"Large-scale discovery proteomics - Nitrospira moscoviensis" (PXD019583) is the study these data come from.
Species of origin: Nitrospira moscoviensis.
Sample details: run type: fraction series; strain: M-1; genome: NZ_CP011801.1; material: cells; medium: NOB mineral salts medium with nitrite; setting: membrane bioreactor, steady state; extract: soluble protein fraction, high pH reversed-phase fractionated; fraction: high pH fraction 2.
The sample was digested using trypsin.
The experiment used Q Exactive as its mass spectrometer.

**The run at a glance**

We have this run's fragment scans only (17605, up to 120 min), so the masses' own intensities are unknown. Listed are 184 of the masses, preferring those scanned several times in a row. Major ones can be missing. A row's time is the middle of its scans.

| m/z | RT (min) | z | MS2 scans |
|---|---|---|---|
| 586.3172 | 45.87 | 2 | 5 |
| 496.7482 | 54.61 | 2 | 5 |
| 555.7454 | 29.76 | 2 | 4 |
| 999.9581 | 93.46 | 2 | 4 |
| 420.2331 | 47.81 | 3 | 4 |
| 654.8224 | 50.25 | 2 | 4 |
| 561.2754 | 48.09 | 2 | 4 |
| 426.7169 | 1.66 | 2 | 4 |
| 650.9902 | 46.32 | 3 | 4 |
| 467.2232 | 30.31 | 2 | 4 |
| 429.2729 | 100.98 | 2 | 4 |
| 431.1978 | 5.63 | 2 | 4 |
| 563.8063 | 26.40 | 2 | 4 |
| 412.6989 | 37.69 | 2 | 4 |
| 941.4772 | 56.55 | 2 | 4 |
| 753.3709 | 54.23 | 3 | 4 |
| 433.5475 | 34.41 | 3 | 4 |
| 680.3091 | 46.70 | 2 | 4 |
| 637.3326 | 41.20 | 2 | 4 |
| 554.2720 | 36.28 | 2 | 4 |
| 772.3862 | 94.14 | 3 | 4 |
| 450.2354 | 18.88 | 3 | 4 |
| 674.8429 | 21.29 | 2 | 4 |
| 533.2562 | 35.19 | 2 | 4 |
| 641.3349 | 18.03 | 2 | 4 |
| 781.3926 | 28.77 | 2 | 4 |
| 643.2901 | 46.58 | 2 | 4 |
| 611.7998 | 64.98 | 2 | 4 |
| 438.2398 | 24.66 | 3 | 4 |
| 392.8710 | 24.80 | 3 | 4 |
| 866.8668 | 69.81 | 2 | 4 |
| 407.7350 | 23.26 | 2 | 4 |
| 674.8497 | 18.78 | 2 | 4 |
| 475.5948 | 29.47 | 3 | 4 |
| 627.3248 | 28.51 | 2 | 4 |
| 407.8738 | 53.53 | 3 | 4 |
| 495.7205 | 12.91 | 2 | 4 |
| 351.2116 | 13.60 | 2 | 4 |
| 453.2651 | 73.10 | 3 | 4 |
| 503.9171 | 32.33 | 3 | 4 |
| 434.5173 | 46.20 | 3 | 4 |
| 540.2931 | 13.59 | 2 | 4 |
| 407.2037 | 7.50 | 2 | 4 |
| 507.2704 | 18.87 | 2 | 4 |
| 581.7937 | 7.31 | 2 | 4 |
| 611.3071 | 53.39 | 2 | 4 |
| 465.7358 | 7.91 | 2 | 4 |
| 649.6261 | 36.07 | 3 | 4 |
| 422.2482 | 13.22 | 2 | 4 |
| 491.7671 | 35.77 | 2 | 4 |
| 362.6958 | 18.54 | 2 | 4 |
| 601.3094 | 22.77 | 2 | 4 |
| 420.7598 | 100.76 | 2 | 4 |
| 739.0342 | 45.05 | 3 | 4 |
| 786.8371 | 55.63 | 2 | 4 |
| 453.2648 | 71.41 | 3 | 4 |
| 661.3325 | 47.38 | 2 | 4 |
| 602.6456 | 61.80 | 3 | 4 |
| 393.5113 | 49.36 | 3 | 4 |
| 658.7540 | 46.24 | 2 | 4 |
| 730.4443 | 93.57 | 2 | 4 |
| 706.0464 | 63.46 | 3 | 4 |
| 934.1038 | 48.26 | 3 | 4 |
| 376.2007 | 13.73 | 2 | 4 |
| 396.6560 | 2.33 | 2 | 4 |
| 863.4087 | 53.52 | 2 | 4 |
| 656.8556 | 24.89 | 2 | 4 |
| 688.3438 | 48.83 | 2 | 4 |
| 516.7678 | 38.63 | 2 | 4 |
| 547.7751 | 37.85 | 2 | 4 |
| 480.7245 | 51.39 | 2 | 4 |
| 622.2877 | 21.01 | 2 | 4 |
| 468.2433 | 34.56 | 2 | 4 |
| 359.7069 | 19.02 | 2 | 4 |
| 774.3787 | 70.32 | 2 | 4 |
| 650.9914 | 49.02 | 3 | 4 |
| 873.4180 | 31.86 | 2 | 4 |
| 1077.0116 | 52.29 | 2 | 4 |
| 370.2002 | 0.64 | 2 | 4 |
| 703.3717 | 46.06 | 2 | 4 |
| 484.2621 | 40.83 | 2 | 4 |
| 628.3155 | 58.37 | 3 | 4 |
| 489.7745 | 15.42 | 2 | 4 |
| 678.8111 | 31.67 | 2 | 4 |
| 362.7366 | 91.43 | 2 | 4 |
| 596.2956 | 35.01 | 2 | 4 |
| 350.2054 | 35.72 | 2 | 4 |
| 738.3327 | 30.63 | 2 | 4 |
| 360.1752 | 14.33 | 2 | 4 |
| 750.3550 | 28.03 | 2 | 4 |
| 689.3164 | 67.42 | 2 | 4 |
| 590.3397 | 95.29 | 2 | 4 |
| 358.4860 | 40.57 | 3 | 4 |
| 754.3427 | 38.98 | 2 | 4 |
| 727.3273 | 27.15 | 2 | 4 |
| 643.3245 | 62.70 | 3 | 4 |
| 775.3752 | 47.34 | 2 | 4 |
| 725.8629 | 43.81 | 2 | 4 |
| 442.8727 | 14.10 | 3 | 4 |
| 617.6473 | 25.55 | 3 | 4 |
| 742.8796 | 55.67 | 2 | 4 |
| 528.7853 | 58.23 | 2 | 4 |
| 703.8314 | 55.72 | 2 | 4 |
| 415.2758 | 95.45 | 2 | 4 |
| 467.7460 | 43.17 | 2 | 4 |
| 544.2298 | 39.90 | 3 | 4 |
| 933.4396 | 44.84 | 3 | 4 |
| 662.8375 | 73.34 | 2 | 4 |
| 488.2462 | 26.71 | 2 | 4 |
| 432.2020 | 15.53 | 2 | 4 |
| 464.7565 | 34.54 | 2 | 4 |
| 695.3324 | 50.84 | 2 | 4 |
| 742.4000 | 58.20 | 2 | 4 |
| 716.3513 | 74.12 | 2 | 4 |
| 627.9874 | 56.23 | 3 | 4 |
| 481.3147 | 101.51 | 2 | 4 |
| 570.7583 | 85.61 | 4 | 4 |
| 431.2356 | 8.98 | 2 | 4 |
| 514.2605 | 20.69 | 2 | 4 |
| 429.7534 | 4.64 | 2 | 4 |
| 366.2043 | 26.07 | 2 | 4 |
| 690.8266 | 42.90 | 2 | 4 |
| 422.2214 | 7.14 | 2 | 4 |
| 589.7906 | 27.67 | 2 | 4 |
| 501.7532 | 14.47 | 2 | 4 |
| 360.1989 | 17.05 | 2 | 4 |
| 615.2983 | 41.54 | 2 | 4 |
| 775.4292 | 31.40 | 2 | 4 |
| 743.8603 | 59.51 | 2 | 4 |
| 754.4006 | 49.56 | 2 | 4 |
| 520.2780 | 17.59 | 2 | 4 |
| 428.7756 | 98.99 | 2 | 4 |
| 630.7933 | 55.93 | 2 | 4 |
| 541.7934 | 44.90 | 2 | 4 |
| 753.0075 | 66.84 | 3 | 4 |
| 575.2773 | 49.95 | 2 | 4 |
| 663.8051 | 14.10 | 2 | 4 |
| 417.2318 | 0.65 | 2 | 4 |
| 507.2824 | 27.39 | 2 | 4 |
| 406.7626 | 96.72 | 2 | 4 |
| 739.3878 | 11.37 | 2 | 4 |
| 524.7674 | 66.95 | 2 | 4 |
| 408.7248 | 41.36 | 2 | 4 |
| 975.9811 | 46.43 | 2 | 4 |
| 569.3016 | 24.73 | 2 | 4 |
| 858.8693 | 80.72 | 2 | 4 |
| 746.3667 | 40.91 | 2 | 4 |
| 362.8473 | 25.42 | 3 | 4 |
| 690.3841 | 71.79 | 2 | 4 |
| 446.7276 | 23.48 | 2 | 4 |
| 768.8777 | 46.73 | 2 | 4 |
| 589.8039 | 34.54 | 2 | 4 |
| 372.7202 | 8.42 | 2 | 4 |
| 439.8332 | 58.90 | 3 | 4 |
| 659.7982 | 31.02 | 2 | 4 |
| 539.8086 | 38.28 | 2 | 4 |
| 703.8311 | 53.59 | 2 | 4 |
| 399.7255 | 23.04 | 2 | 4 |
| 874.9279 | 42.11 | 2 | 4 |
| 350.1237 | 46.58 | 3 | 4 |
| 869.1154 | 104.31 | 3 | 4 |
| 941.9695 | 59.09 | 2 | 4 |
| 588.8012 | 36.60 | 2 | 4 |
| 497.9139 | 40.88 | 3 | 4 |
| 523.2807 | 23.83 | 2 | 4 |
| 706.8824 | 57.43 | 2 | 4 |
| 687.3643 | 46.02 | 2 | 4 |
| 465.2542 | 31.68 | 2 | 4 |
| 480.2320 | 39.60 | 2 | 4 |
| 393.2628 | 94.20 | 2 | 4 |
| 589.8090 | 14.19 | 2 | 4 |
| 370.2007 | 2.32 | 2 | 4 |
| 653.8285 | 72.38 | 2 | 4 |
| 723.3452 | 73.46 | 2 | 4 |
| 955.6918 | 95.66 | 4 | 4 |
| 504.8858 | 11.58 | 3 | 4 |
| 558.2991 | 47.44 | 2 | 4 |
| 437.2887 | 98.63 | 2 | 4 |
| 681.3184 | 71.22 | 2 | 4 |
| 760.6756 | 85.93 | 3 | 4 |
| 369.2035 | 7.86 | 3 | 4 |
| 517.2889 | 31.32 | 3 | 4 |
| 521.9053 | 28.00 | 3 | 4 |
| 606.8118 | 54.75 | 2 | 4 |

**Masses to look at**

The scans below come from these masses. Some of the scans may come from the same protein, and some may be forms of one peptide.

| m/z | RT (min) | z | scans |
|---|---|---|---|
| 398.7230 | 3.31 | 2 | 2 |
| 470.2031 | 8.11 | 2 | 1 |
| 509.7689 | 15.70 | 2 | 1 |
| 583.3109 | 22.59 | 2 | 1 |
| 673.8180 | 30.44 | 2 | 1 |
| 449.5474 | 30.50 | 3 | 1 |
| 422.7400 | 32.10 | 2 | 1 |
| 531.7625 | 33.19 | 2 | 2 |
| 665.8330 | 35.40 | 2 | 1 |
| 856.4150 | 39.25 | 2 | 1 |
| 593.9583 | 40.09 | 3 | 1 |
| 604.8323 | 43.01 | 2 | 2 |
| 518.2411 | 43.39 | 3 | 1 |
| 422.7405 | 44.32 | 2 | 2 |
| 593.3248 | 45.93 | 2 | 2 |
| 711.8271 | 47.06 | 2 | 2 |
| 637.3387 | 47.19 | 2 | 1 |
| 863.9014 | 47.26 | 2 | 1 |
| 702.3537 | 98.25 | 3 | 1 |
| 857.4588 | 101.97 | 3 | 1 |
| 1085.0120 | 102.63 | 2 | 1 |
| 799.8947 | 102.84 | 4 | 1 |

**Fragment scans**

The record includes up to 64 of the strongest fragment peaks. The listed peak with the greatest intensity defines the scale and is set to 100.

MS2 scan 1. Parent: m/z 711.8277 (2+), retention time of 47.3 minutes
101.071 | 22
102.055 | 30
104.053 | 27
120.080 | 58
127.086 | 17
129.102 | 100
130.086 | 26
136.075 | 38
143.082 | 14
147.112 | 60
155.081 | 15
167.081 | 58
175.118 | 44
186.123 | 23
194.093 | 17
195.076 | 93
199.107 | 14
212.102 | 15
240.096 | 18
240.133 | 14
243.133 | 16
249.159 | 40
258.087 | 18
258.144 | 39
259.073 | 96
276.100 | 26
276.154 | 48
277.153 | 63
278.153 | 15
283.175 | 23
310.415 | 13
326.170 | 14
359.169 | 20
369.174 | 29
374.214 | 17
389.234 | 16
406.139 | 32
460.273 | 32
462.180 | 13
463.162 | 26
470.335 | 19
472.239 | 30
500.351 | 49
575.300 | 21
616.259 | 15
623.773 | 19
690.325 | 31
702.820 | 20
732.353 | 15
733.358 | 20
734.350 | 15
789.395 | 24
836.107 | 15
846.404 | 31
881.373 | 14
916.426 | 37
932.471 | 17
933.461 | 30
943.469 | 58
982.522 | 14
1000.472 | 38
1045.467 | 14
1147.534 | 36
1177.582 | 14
Fragment assignments: none
Ranked matches: unidentified

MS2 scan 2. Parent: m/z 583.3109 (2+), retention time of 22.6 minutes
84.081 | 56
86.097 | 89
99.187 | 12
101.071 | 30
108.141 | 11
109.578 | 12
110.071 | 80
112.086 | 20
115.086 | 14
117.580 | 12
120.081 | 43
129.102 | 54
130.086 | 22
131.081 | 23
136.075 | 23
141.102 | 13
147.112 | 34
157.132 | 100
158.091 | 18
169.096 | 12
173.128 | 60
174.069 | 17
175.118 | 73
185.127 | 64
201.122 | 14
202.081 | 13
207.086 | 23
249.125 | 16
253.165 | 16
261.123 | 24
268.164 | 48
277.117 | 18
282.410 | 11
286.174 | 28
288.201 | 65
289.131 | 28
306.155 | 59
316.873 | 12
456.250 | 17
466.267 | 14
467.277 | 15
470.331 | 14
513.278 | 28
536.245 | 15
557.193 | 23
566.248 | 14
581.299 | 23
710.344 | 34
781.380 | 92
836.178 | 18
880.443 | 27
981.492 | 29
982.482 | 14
Fragment assignments: 157.132 is a(2), 781.380 is y(6), 86.097 is imm. L/I, 185.127 is b(2), 84.081 is imm. K-NH3, 129.102 is y(1)-H2O, 268.164 is b(3)-H2O, 147.112 is y(1), 710.344 is y(5), 981.492 is y(8), 286.174 is b(3), 880.443 is y(7), 136.075 is imm. Y, 581.299 is y(4), 130.086 is y(1)-NH3, 112.086 is imm. R-NH3
Ranked matches:
1. ALTVAEDRYK | 99%
From: Putative Outer membrane efflux protein (NITMOv2_4293, A0A0K2GI97)

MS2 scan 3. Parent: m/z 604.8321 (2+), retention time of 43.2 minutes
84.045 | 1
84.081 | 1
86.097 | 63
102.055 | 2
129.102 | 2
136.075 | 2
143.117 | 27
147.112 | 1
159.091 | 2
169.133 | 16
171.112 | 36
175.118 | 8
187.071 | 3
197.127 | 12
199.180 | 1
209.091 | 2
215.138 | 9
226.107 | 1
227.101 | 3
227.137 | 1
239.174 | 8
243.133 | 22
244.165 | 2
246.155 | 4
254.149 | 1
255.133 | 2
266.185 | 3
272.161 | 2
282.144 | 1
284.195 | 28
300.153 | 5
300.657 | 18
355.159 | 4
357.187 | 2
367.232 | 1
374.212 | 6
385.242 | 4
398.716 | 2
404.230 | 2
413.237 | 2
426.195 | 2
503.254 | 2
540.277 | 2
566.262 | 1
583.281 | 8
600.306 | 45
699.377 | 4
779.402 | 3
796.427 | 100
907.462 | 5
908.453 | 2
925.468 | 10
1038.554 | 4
Fragment assignments: 796.427 is y(7), 86.097 is imm. L/I, 600.306 is y(5), 171.112 is b(2), 284.195 is b(3), 143.117 is a(2), 243.133 is int LE, 300.657 is y(5)^2, 169.133 is int PV-CO, 197.127 is int PV, 925.468 is y(8), 215.138 is int LE-CO, 175.118 is y(1), 583.281 is y(5)-NH3, 374.212 is y(3), 907.462 is y(8)-H2O, 355.159 is int PEQ, 1038.554 is y(9), 246.155 is y(2), 699.377 is y(6), 385.242 is a(4), 227.101 is int EP, 266.185 is b(3)-H2O, 779.402 is y(7)-NH3, 426.195 is int PEQA, 413.237 is b(4), 398.716 is y(7)^2, 102.055 is imm. E, 503.254 is y(4), 209.091 is int EP-H2O, 357.187 is y(3)-NH3, 84.045 is imm. E-H2O
Ranked matches:
1. GILEPVPEQAR | 99%
From: Dyp-type peroxidase (NITMOv2_0083, A0A0K2G6G9)

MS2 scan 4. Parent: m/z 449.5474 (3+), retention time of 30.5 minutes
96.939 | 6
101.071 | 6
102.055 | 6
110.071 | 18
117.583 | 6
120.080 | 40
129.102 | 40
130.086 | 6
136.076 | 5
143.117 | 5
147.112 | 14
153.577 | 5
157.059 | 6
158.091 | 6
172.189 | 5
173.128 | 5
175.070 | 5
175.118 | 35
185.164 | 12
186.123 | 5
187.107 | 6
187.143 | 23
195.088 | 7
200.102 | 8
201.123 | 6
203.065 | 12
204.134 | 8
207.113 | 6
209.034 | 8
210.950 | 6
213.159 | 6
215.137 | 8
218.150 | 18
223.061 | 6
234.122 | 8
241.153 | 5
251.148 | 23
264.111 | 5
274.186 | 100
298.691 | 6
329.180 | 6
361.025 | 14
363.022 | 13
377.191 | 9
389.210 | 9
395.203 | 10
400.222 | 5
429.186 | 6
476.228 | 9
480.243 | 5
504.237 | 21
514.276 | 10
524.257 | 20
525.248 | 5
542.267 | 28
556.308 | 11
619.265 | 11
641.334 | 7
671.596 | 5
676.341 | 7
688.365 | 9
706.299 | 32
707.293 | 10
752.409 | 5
Fragment assignments: 274.186 is y(2), 120.080 is imm. F, 175.118 is y(1), 706.299 is y(6), 542.267 is b(5), 251.148 is b(2), 504.237 is y(4), 524.257 is b(5)-H2O, 110.071 is imm. H, 203.065 is int SD, 619.265 is y(5), 514.276 is a(5), 395.203 is b(4), 389.210 is y(3), 377.191 is b(4)-H2O, 195.088 is int HG, 641.334 is b(6), 429.186 is int HGSF, 187.107 is int VS, 158.091 is y(1)-NH3, 175.070 is int SD-CO
Ranked matches:
1. LHGSFVSDDDVR | 99%
From: DNA translocase FtsK 2 (ftsK, A0A0K2G7I9)

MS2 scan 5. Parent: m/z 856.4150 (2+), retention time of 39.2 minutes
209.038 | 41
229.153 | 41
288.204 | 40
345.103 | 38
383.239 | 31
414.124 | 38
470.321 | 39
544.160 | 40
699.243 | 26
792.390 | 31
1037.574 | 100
Fragment assignments: 1037.574 is y(10), 229.153 is y(2)-NH3, 544.160 is b(5)-NH3, 414.124 is b(4)-H2O, 345.103 is b(3), 383.239 is y(3)
Ranked matches:
1. DDNSELPLASQSAHVK isolated at M+1 | 60%
From: Dyp-type peroxidase (NITMOv2_0083, A0A0K2G6G9), if the peptide is right

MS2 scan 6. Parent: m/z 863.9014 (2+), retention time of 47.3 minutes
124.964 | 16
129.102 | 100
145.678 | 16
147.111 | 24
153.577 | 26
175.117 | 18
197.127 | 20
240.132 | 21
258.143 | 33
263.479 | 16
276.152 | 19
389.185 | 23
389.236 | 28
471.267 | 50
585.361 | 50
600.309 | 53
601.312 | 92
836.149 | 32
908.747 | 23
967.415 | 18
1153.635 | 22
Fragment assignments: 129.102 is y(1)-H2O, 585.361 is y(5), 258.143 is y(2)-H2O, 389.236 is y(3), 147.111 is y(1), 389.185 is b(3), 276.152 is y(2)
Ranked matches:
1. MKENMTDYEPVIEK | 90%
From: Lipoprotein-releasing system, transmembrane protein LolC (lolC, A0A0K2GDK8)

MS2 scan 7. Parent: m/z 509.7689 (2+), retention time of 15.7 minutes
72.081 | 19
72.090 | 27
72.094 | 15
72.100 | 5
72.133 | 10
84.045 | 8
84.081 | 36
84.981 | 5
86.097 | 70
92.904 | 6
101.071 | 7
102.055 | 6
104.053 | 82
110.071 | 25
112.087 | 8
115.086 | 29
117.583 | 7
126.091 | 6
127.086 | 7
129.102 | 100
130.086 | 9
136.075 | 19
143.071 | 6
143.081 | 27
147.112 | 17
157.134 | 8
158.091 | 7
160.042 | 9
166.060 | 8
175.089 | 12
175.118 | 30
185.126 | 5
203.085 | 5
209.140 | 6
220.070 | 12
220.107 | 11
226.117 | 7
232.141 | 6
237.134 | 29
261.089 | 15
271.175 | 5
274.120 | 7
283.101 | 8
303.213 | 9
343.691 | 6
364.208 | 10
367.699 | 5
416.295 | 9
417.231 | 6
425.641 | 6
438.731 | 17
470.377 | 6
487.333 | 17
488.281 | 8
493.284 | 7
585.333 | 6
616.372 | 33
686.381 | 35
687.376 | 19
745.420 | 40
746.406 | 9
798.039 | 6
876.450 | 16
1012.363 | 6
Fragment assignments: 129.102 is y(1)-H2O, 104.053 is imm. M, 86.097 is imm. L/I, 745.420 is y(6), 84.081 is imm. K-NH3, 616.372 is y(5), 115.086 is a(2), 143.081 is b(2), 438.731 is y(7)^2, 487.333 is y(4), 147.112 is y(1), 876.450 is y(7), 364.208 is y(6)-H2O^2, 303.213 is y(2), 416.295 is y(3), 130.086 is y(1)-NH3, 112.087 is imm. R-NH3, 84.045 is imm. E-H2O, 274.120 is b(3), 102.055 is imm. E
Ranked matches:
1. AAMEEALRK | 99%
From: (Glutamate-ammonia-ligase) adenylyltransferase, subunit B (glnEb, A0A0K2G9U0)

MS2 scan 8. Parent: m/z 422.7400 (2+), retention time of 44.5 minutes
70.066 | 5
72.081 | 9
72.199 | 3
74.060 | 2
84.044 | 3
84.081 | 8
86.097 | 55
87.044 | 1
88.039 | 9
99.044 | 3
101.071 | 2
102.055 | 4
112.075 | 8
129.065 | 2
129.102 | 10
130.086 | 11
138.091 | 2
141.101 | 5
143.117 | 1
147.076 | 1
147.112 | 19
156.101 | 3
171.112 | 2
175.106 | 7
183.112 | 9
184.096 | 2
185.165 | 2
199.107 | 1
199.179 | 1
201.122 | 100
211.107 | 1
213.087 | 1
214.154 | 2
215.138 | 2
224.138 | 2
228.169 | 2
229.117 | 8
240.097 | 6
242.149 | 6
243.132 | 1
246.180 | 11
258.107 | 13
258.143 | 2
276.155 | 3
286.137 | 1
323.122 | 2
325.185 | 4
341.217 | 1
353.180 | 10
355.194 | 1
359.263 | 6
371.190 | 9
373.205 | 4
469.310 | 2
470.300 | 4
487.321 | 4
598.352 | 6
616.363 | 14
Fragment assignments: 201.122 is a(2), 86.097 is imm. L/I, 147.112 is y(1), 616.363 is y(5), 258.107 is int EQ, 246.180 is y(2), 130.086 is y(1)-NH3, 353.180 is int LEQ-H2O, 129.102 is y(1)-H2O, 371.190 is int LEQ, 88.039 is a(1), 72.081 is imm. V, 84.081 is imm. K-NH3, 229.117 is b(2), 240.097 is int EQ-H2O, 359.263 is y(3), 598.352 is y(5)-H2O, 242.149 is int QL, 487.321 is y(4), 470.300 is y(4)-NH3, 102.055 is imm. E, 84.044 is imm. E-H2O, 101.071 is imm. Q, 469.310 is y(4)-H2O, 215.138 is int LE-CO, 214.154 is int QL-CO, 228.169 is y(2)-H2O, 341.217 is int QLV, 211.107 is b(2)-H2O, 243.132 is int LE
Ranked matches:
1. DLEQLVK | 99%
From: Acetoacetate metabolism regulatory protein AtoC (atoC, A0A0K2G9H9)

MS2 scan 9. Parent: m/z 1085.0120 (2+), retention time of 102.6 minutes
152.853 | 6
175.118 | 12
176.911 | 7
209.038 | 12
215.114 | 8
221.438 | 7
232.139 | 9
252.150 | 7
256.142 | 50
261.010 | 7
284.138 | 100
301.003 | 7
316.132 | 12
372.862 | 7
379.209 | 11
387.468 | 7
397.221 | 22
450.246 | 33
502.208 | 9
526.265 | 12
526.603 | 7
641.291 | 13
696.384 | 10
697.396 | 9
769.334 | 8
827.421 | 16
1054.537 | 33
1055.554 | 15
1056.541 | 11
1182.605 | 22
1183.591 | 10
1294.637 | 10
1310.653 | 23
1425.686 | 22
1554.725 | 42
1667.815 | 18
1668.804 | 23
Fragment assignments: 284.138 is int PW, 256.142 is int PW-CO, 1554.725 is y(14), 1054.537 is y(10), 450.246 is y(4), 1668.804 is y(15) M+1, 1310.653 is y(12), 1425.686 is y(13), 1182.605 is y(11), 397.221 is int PWI, 1667.815 is y(15), 827.421 is y(7), 641.291 is int PWIED, 526.265 is int PWIE, 175.118 is y(1), 316.132 is b(3), 379.209 is y(3), 696.384 is y(6), 232.139 is y(2), 502.208 is b(4), 215.114 is y(2)-NH3
Ranked matches:
1. SMPWIEDQQGGLMFVAFGR | 99%
From: Dyp-type peroxidase (NITMOv2_0083, A0A0K2G6G9)

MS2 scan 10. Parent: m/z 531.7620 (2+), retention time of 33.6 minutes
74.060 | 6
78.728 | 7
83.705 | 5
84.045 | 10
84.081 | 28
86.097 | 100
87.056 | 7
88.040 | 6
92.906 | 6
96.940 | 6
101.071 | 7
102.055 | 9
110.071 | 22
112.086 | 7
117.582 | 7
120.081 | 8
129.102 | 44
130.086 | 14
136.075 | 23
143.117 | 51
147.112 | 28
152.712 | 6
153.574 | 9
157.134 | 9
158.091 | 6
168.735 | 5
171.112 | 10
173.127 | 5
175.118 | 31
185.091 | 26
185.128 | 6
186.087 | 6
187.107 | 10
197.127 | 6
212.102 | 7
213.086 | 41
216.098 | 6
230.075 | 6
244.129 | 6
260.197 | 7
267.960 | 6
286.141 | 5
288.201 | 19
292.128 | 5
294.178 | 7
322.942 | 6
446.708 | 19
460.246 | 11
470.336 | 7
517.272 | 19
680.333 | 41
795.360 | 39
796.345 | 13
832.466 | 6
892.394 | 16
Fragment assignments: 143.117 is a(2), 680.333 is y(6), 795.360 is y(7), 175.118 is y(1), 136.075 is imm. Y, 446.708 is y(8)^2, 517.272 is y(5), 460.246 is y(4), 171.112 is b(2), 112.086 is imm. R-NH3, 88.040 is imm. D, 158.091 is y(1)-NH3, 292.128 is int YGA, 286.141 is int AVD
Ranked matches:
1. AVPDYGAVDR | 99%
From: UDP-N-acetylmuramoylalanine--D-glutamate ligase (murD, A0A0K2G7V7)

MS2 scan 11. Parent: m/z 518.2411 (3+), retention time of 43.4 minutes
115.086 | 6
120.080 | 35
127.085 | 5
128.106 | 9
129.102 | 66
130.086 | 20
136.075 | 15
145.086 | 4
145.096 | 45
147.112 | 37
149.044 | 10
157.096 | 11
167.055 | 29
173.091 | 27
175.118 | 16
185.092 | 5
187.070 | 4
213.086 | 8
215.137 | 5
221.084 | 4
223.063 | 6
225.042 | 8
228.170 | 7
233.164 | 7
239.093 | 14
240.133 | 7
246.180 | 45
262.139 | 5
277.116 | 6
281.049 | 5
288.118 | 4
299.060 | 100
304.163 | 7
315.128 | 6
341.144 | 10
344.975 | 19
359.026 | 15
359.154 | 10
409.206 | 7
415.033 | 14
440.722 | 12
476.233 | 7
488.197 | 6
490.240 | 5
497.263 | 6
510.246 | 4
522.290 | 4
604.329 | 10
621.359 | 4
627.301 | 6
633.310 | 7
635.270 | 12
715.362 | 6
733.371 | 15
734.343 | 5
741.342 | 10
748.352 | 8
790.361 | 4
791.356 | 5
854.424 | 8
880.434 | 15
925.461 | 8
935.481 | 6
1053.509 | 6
Fragment assignments: 145.096 is a(2), 173.091 is b(2), 175.118 is y(1), 741.342 is y(5), 854.424 is y(6), 925.461 is y(7), 304.163 is y(2), 633.310 is y(10)^2, 627.301 is y(4), 1053.509 is y(8), 490.240 is y(3), 288.118 is b(3)
Ranked matches:
1. TADPDQALNHWER | 99%
From: (Glutamate-ammonia-ligase) adenylyltransferase, subunit B (glnEb, A0A0K2G9U0)

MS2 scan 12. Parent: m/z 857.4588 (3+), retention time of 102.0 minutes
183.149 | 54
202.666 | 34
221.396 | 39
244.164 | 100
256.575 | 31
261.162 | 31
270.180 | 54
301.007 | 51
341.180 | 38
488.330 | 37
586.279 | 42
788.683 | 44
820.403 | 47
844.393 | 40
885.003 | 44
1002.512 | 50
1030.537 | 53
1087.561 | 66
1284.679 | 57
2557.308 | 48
Fragment assignments: 244.164 is y(2), 1087.561 is y(11), 270.180 is b(3), 1030.537 is y(10), 1002.512 is b(10), 820.403 is y(8), 341.180 is int SPVG
Ranked matches:
1. LGVFVGDTVNVVSPVGPISAMGMVPK | 60%
From: Lipoprotein-releasing system, transmembrane protein LolC (lolC, A0A0K2GDK8), if the peptide is right

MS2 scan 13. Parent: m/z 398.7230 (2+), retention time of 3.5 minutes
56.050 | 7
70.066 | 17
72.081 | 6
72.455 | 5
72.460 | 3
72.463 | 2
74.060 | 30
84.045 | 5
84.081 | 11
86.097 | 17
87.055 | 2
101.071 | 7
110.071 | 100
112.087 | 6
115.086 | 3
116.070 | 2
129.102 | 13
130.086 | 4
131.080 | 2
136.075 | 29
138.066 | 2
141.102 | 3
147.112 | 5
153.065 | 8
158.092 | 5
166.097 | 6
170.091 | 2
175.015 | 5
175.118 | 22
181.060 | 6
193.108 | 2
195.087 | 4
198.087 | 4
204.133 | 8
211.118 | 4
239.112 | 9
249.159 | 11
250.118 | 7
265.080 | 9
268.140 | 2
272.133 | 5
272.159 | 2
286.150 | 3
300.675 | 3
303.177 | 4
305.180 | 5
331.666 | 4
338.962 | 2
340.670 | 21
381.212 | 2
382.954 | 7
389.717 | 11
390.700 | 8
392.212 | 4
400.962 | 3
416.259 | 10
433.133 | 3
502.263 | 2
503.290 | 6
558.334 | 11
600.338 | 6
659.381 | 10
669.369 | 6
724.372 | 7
Fragment assignments: none
Ranked matches: unassigned

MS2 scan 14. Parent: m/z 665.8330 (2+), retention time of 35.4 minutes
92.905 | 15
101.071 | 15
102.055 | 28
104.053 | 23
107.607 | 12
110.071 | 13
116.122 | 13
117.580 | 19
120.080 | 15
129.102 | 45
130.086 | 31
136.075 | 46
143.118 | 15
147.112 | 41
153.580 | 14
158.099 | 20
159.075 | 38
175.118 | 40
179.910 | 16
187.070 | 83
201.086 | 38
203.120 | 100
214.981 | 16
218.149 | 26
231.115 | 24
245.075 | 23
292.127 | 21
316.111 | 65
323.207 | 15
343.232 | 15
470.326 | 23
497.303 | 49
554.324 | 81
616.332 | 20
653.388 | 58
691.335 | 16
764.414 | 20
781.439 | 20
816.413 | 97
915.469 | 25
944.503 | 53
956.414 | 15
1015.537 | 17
Fragment assignments: 187.070 is b(2), 554.324 is y(6), 316.111 is b(3), 653.388 is y(7), 944.503 is y(9), 497.303 is y(5), 136.075 is imm. Y, 129.102 is y(1)-H2O, 147.112 is y(1), 159.075 is a(2), 201.086 is int EA, 130.086 is y(1)-NH3, 102.055 is imm. E, 245.075 is int DE, 292.127 is int YQ, 764.414 is y(8)-NH3, 781.439 is y(8), 1015.537 is y(10), 343.232 is y(3), 101.071 is imm. Q
Ranked matches:
1. ADEAYQVGPGPVK | 99%
From: Pyruvate carboxylase, subunit A (pycA, A0A0K2GAB2)

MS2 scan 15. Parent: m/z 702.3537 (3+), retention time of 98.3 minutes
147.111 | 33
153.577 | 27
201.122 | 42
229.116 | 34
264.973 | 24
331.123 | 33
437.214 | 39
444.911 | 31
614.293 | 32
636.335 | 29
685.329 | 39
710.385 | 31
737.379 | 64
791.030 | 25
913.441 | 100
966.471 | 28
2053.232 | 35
Fragment assignments: 913.441 is b(8), 737.379 is y(6), 201.122 is b(2), 437.214 is int HALD, 685.329 is b(6), 229.116 is int LD, 331.123 is int TDN, 147.111 is y(1), 614.293 is b(5), 636.335 is y(5)
Ranked matches:
1. LSFEHALDIGGDLTDNFIK | 90%
From: ATP synthase gamma chain (atpG, A0A0K2G6Y5)

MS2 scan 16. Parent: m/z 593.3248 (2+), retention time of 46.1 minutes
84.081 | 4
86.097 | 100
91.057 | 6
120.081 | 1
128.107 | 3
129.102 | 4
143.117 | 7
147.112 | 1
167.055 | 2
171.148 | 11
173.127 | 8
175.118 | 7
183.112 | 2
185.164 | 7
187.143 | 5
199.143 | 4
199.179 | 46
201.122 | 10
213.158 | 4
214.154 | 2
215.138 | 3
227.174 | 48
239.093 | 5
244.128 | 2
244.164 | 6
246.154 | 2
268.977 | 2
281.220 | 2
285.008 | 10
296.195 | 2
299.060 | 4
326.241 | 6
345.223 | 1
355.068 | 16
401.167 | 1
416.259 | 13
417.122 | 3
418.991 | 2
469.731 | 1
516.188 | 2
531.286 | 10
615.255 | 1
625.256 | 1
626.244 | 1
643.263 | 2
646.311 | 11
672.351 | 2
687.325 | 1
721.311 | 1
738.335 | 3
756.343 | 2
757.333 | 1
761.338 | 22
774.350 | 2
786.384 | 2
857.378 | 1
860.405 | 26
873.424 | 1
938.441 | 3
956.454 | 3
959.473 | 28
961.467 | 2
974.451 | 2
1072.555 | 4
Fragment assignments: 86.097 is imm. L/I, 227.174 is b(2), 199.179 is a(2), 959.473 is y(9), 860.405 is y(8), 761.338 is y(7), 416.259 is y(4), 171.148 is int VV-CO, 646.311 is y(6), 531.286 is y(5), 185.164 is int LV-CO, 175.118 is y(1), 326.241 is b(3), 213.158 is int LV, 199.143 is int VV, 1072.555 is y(10), 417.122 is int DDDA, 246.154 is y(2), 401.167 is int DDAV, 345.223 is y(3)
Ranked matches:
1. ILVVDDDAVAR | 99%
From: Acetoacetate metabolism regulatory protein AtoC (atoC, A0A0K2G9H9)

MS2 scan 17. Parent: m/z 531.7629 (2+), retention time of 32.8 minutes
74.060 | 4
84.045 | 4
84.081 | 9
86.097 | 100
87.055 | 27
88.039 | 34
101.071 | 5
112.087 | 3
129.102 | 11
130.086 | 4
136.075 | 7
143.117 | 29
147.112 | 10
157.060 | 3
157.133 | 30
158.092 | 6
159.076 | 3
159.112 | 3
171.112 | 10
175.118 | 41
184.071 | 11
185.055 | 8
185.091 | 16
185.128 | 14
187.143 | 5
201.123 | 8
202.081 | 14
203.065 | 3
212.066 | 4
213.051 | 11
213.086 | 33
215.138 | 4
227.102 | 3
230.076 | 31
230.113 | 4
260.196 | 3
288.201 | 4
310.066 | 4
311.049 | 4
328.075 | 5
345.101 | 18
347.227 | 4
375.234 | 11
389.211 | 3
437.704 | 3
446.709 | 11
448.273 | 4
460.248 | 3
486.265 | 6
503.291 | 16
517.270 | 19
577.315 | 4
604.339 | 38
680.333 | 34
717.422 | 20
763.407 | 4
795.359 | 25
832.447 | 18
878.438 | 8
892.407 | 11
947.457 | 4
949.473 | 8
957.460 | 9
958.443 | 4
Same precursor as scan 10. The peaks in common include that scan's b(2), y(1), y(4), y(5), y(6), y(7) and y(8)^2.
Fragment assignments: 175.118 is y(1), 88.039 is imm. D, 680.333 is y(6), 143.117 is a(2), 795.359 is y(7), 517.270 is y(5), 446.709 is y(8)^2, 892.407 is y(8), 171.112 is b(2), 136.075 is imm. Y, 158.092 is y(1)-NH3, 389.211 is y(3), 112.087 is imm. R-NH3, 460.248 is y(4), 437.704 is y(8)-H2O^2
Ranked matches:
1. AVPDYGAVDR | 99%
From: UDP-N-acetylmuramoylalanine--D-glutamate ligase (murD, A0A0K2G7V7)
Further peaks fit a co-eluting peptide: NDDLTQSLR [z=2] - 230.076 is b(2), 288.201 is y(2), 345.101 is b(3), 375.234 is y(3), 503.291 is y(4), 604.339 is y(5), 717.422 is y(6), 832.447 is y(7)

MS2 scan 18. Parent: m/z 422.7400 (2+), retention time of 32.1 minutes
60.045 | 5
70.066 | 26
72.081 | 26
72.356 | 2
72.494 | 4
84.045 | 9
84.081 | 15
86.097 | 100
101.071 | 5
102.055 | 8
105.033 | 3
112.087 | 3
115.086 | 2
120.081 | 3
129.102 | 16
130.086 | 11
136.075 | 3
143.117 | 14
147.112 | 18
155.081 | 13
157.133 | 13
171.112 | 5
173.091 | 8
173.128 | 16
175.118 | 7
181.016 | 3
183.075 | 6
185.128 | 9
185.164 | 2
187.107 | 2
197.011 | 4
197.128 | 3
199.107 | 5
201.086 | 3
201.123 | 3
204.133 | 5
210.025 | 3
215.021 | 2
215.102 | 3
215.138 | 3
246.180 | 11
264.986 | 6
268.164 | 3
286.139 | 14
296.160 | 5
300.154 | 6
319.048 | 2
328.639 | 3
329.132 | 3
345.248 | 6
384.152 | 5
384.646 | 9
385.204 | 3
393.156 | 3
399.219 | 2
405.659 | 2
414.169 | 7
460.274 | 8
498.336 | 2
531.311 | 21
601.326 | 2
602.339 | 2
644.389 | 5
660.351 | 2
Fragment assignments: 86.097 is imm. L/I, 72.081 is imm. V, 531.311 is y(5), 147.112 is y(1), 129.102 is y(1)-H2O, 84.081 is imm. K-NH3, 286.139 is int ADV, 157.133 is int AL-CO, 130.086 is y(1)-NH3, 246.180 is y(2), 185.128 is int AL, 84.045 is imm. E-H2O, 173.091 is a(2), 102.055 is a(1), 460.274 is y(4), 345.248 is y(3), 183.075 is b(2)-H2O, 300.154 is int LAD, 644.389 is y(6), 296.160 is b(3)-H2O, 215.102 is int DV, 201.086 is b(2), 385.204 is b(4), 187.107 is int DV-CO, 399.219 is int LADV
Ranked matches:
1. EALADVVK | 99%
From: Penicillin-binding protein 2 (mrdA, A0A0K2G8K4)

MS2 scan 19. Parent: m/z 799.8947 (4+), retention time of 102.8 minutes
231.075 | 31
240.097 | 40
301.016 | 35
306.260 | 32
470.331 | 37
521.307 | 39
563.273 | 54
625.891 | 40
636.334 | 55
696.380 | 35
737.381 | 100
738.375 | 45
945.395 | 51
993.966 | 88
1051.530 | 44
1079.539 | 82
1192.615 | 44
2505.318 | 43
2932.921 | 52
Fragment assignments: 737.381 is y(6), 993.966 is b(17)-NH3^2, 1079.539 is y(10), 636.334 is y(5), 1192.615 is y(11), 240.097 is b(2)-H2O, 521.307 is y(4)
Ranked matches:
1. QEWTGVFDKLSFEHALDIGGDLTDNFIK isolated at M+1 | 60%
From: ATP synthase gamma chain (atpG, A0A0K2G6Y5), if the peptide is right

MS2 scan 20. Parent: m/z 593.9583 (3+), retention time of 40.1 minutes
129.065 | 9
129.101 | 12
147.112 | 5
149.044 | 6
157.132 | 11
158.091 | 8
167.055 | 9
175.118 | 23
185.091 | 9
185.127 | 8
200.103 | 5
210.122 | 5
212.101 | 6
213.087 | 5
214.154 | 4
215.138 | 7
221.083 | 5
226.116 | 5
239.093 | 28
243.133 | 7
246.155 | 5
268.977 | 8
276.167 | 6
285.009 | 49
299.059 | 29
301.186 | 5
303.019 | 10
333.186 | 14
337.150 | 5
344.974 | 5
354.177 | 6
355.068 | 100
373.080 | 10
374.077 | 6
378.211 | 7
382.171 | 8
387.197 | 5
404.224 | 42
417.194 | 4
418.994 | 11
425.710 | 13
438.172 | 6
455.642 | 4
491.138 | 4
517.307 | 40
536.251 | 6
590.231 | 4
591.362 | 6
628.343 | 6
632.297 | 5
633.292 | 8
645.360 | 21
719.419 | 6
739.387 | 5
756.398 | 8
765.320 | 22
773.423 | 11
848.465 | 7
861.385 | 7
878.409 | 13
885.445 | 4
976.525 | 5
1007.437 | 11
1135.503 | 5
Fragment assignments: 404.224 is y(4), 517.307 is y(5), 175.118 is y(1), 765.320 is b(7), 645.360 is y(6), 333.186 is y(3), 878.409 is b(8), 773.423 is y(7), 1007.437 is b(9), 756.398 is y(7)-NH3, 158.091 is y(1)-NH3, 378.211 is y(7)-H2O^2, 861.385 is b(8)-NH3, 438.172 is int HAND, 536.251 is b(5), 628.343 is y(6)-NH3, 200.103 is b(2), 1135.503 is b(10), 246.155 is y(2), 387.197 is y(4)-NH3, 632.297 is b(11)^2, 885.445 is y(8)-NH3
Ranked matches:
1. AQQHANDLEQQLASAR | 99%
From: Putative Outer membrane protein, OmpA/MotB family (NITMOv2_0198, A0A0K2G6R5)

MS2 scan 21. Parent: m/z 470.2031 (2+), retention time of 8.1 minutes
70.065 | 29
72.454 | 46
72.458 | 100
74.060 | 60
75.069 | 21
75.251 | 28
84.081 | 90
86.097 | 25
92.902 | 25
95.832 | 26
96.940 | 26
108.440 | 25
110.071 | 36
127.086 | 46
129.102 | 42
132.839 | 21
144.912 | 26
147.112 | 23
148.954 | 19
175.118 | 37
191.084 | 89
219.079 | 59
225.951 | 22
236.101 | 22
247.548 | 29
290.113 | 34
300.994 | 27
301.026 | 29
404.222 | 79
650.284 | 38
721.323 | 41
Fragment assignments: 191.084 is a(2), 404.222 is y(4), 74.060 is imm. T, 219.079 is b(2), 721.323 is y(7), 650.284 is y(6), 175.118 is y(1), 290.113 is b(3)
Ranked matches:
1. M(ox)AAMDGATR | 99%
From: ATP synthase gamma chain (atpG, A0A0K2G6Y5)

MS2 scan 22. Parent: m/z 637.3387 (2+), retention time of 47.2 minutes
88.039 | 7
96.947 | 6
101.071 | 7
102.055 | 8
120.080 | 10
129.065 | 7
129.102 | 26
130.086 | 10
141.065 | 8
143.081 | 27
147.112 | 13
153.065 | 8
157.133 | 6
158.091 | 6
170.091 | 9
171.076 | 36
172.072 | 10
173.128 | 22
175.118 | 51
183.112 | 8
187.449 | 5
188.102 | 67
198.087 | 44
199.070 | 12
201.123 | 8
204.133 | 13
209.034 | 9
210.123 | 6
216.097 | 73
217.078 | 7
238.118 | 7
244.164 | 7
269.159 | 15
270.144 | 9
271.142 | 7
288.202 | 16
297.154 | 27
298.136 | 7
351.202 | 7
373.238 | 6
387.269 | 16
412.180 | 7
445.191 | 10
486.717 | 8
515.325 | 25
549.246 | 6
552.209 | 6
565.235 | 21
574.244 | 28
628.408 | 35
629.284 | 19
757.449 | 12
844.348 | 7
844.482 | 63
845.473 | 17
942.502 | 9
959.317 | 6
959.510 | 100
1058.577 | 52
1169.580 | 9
Fragment assignments: 959.510 is y(8), 216.097 is b(2), 188.102 is a(2), 844.482 is y(7), 1058.577 is y(9), 175.118 is y(1), 198.087 is b(2)-H2O, 628.408 is y(5), 297.154 is b(3)-H2O, 515.325 is y(4), 173.128 is int TV-CO, 288.202 is y(2), 387.269 is y(3), 199.070 is b(2)-NH3, 757.449 is y(6), 445.191 is int DSEI, 183.112 is int TV-H2O, 102.055 is imm. E, 201.123 is int TV, 298.136 is b(3)-NH3, 88.039 is imm. D, 101.071 is imm. Q, 217.078 is int SE, 412.180 is b(4)-H2O, 158.091 is y(1)-NH3
Ranked matches:
1. NTVDSEIQVIR | 99%
From: Putative Outer membrane efflux protein (NITMOv2_4293, A0A0K2GI97)

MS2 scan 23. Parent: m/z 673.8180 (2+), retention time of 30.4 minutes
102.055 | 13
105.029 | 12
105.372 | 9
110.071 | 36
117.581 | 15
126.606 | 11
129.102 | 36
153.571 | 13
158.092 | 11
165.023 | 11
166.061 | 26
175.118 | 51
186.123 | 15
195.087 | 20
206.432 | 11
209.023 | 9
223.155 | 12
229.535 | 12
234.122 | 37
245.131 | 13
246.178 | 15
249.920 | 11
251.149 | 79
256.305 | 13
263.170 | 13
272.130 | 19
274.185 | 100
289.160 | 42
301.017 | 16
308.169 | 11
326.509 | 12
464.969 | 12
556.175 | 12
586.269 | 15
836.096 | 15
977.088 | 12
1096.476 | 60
The same neutral mass as scan 4, in a different charge state and at about the same time. Shared peaks include that scan's b(2), y(1) and y(2).
Fragment assignments: 274.185 is y(2), 251.149 is b(2), 1096.476 is y(10), 175.118 is y(1), 110.071 is imm. H, 195.087 is int HG, 223.155 is a(2), 308.169 is b(3), 158.092 is y(1)-NH3
Ranked matches:
1. LHGSFVSDDDVR | 90%
From: DNA translocase FtsK 2 (ftsK, A0A0K2G7I9)

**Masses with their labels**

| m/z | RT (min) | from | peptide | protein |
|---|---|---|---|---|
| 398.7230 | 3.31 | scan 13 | unknown | - |
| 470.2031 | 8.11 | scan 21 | M(ox)AAMDGATR | atpG |
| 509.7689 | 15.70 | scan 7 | AAMEEALRK | glnEb |
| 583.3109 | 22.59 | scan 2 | ALTVAEDRYK | Putative Outer membrane efflux protein (A0A0K2GI97) |
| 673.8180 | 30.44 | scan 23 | LHGSFVSDDDVR | ftsK |
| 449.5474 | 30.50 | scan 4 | LHGSFVSDDDVR | ftsK |
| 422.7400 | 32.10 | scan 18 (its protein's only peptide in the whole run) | EALADVVK | mrdA (rests on one peptide) |
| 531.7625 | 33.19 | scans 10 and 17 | AVPDYGAVDR | murD |
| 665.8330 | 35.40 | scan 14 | ADEAYQVGPGPVK | pycA |
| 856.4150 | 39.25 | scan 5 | DDNSELPLASQSAHVK isolated at M+1 (uncertain) | Dyp-type peroxidase (A0A0K2G6G9), if the peptide is right |
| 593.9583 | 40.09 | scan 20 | AQQHANDLEQQLASAR | Putative Outer membrane protein, OmpA/MotB family (A0A0K2G6R5) |
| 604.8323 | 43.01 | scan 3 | GILEPVPEQAR | Dyp-type peroxidase (A0A0K2G6G9) |
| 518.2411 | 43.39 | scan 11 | TADPDQALNHWER | glnEb |
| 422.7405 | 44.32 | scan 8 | DLEQLVK | atoC |
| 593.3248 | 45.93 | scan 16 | ILVVDDDAVAR | atoC |
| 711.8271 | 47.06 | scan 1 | unknown | - |
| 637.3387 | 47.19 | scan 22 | NTVDSEIQVIR | Putative Outer membrane efflux protein (A0A0K2GI97) |
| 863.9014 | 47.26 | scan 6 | MKENMTDYEPVIEK | lolC |
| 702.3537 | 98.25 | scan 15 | LSFEHALDIGGDLTDNFIK | atpG |
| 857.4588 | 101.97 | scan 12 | LGVFVGDTVNVVSPVGPISAMGMVPK (uncertain) | lolC, if the peptide is right |
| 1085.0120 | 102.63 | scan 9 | SMPWIEDQQGGLMFVAFGR | Dyp-type peroxidase (A0A0K2G6G9) |
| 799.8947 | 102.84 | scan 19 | QEWTGVFDKLSFEHALDIGGDLTDNFIK isolated at M+1 (uncertain) | atpG, if the peptide is right |

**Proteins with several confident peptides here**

- Scans 2 and 22: 2 peptides of Putative Outer membrane efflux protein (NITMOv2_4293, A0A0K2GI97). These scans cover residues 208-217 and 447-457 of its 492 residues.
- Scans 3 and 9: 2 peptides of Dyp-type peroxidase (NITMOv2_0083, A0A0K2G6G9). These scans cover residues 7-17 and 223-241 of its 294 residues. Scan 5 may belong here too.
- Scans 7 and 11: 2 peptides of (Glutamate-ammonia-ligase) adenylyltransferase, subunit B (glnEb, A0A0K2G9U0). These scans cover residues 85-97 and 158-166 of its 574 residues.
- Scans 8 and 16: 2 peptides of Acetoacetate metabolism regulatory protein AtoC (atoC, A0A0K2G9H9). These scans cover residues 6-16 and 287-293 of its 467 residues.
- Scans 15 and 21: 2 peptides of ATP synthase gamma chain (atpG, A0A0K2G6Y5). These scans cover residues 144-162 and 248-256 of its 292 residues. Scan 19 may belong here too.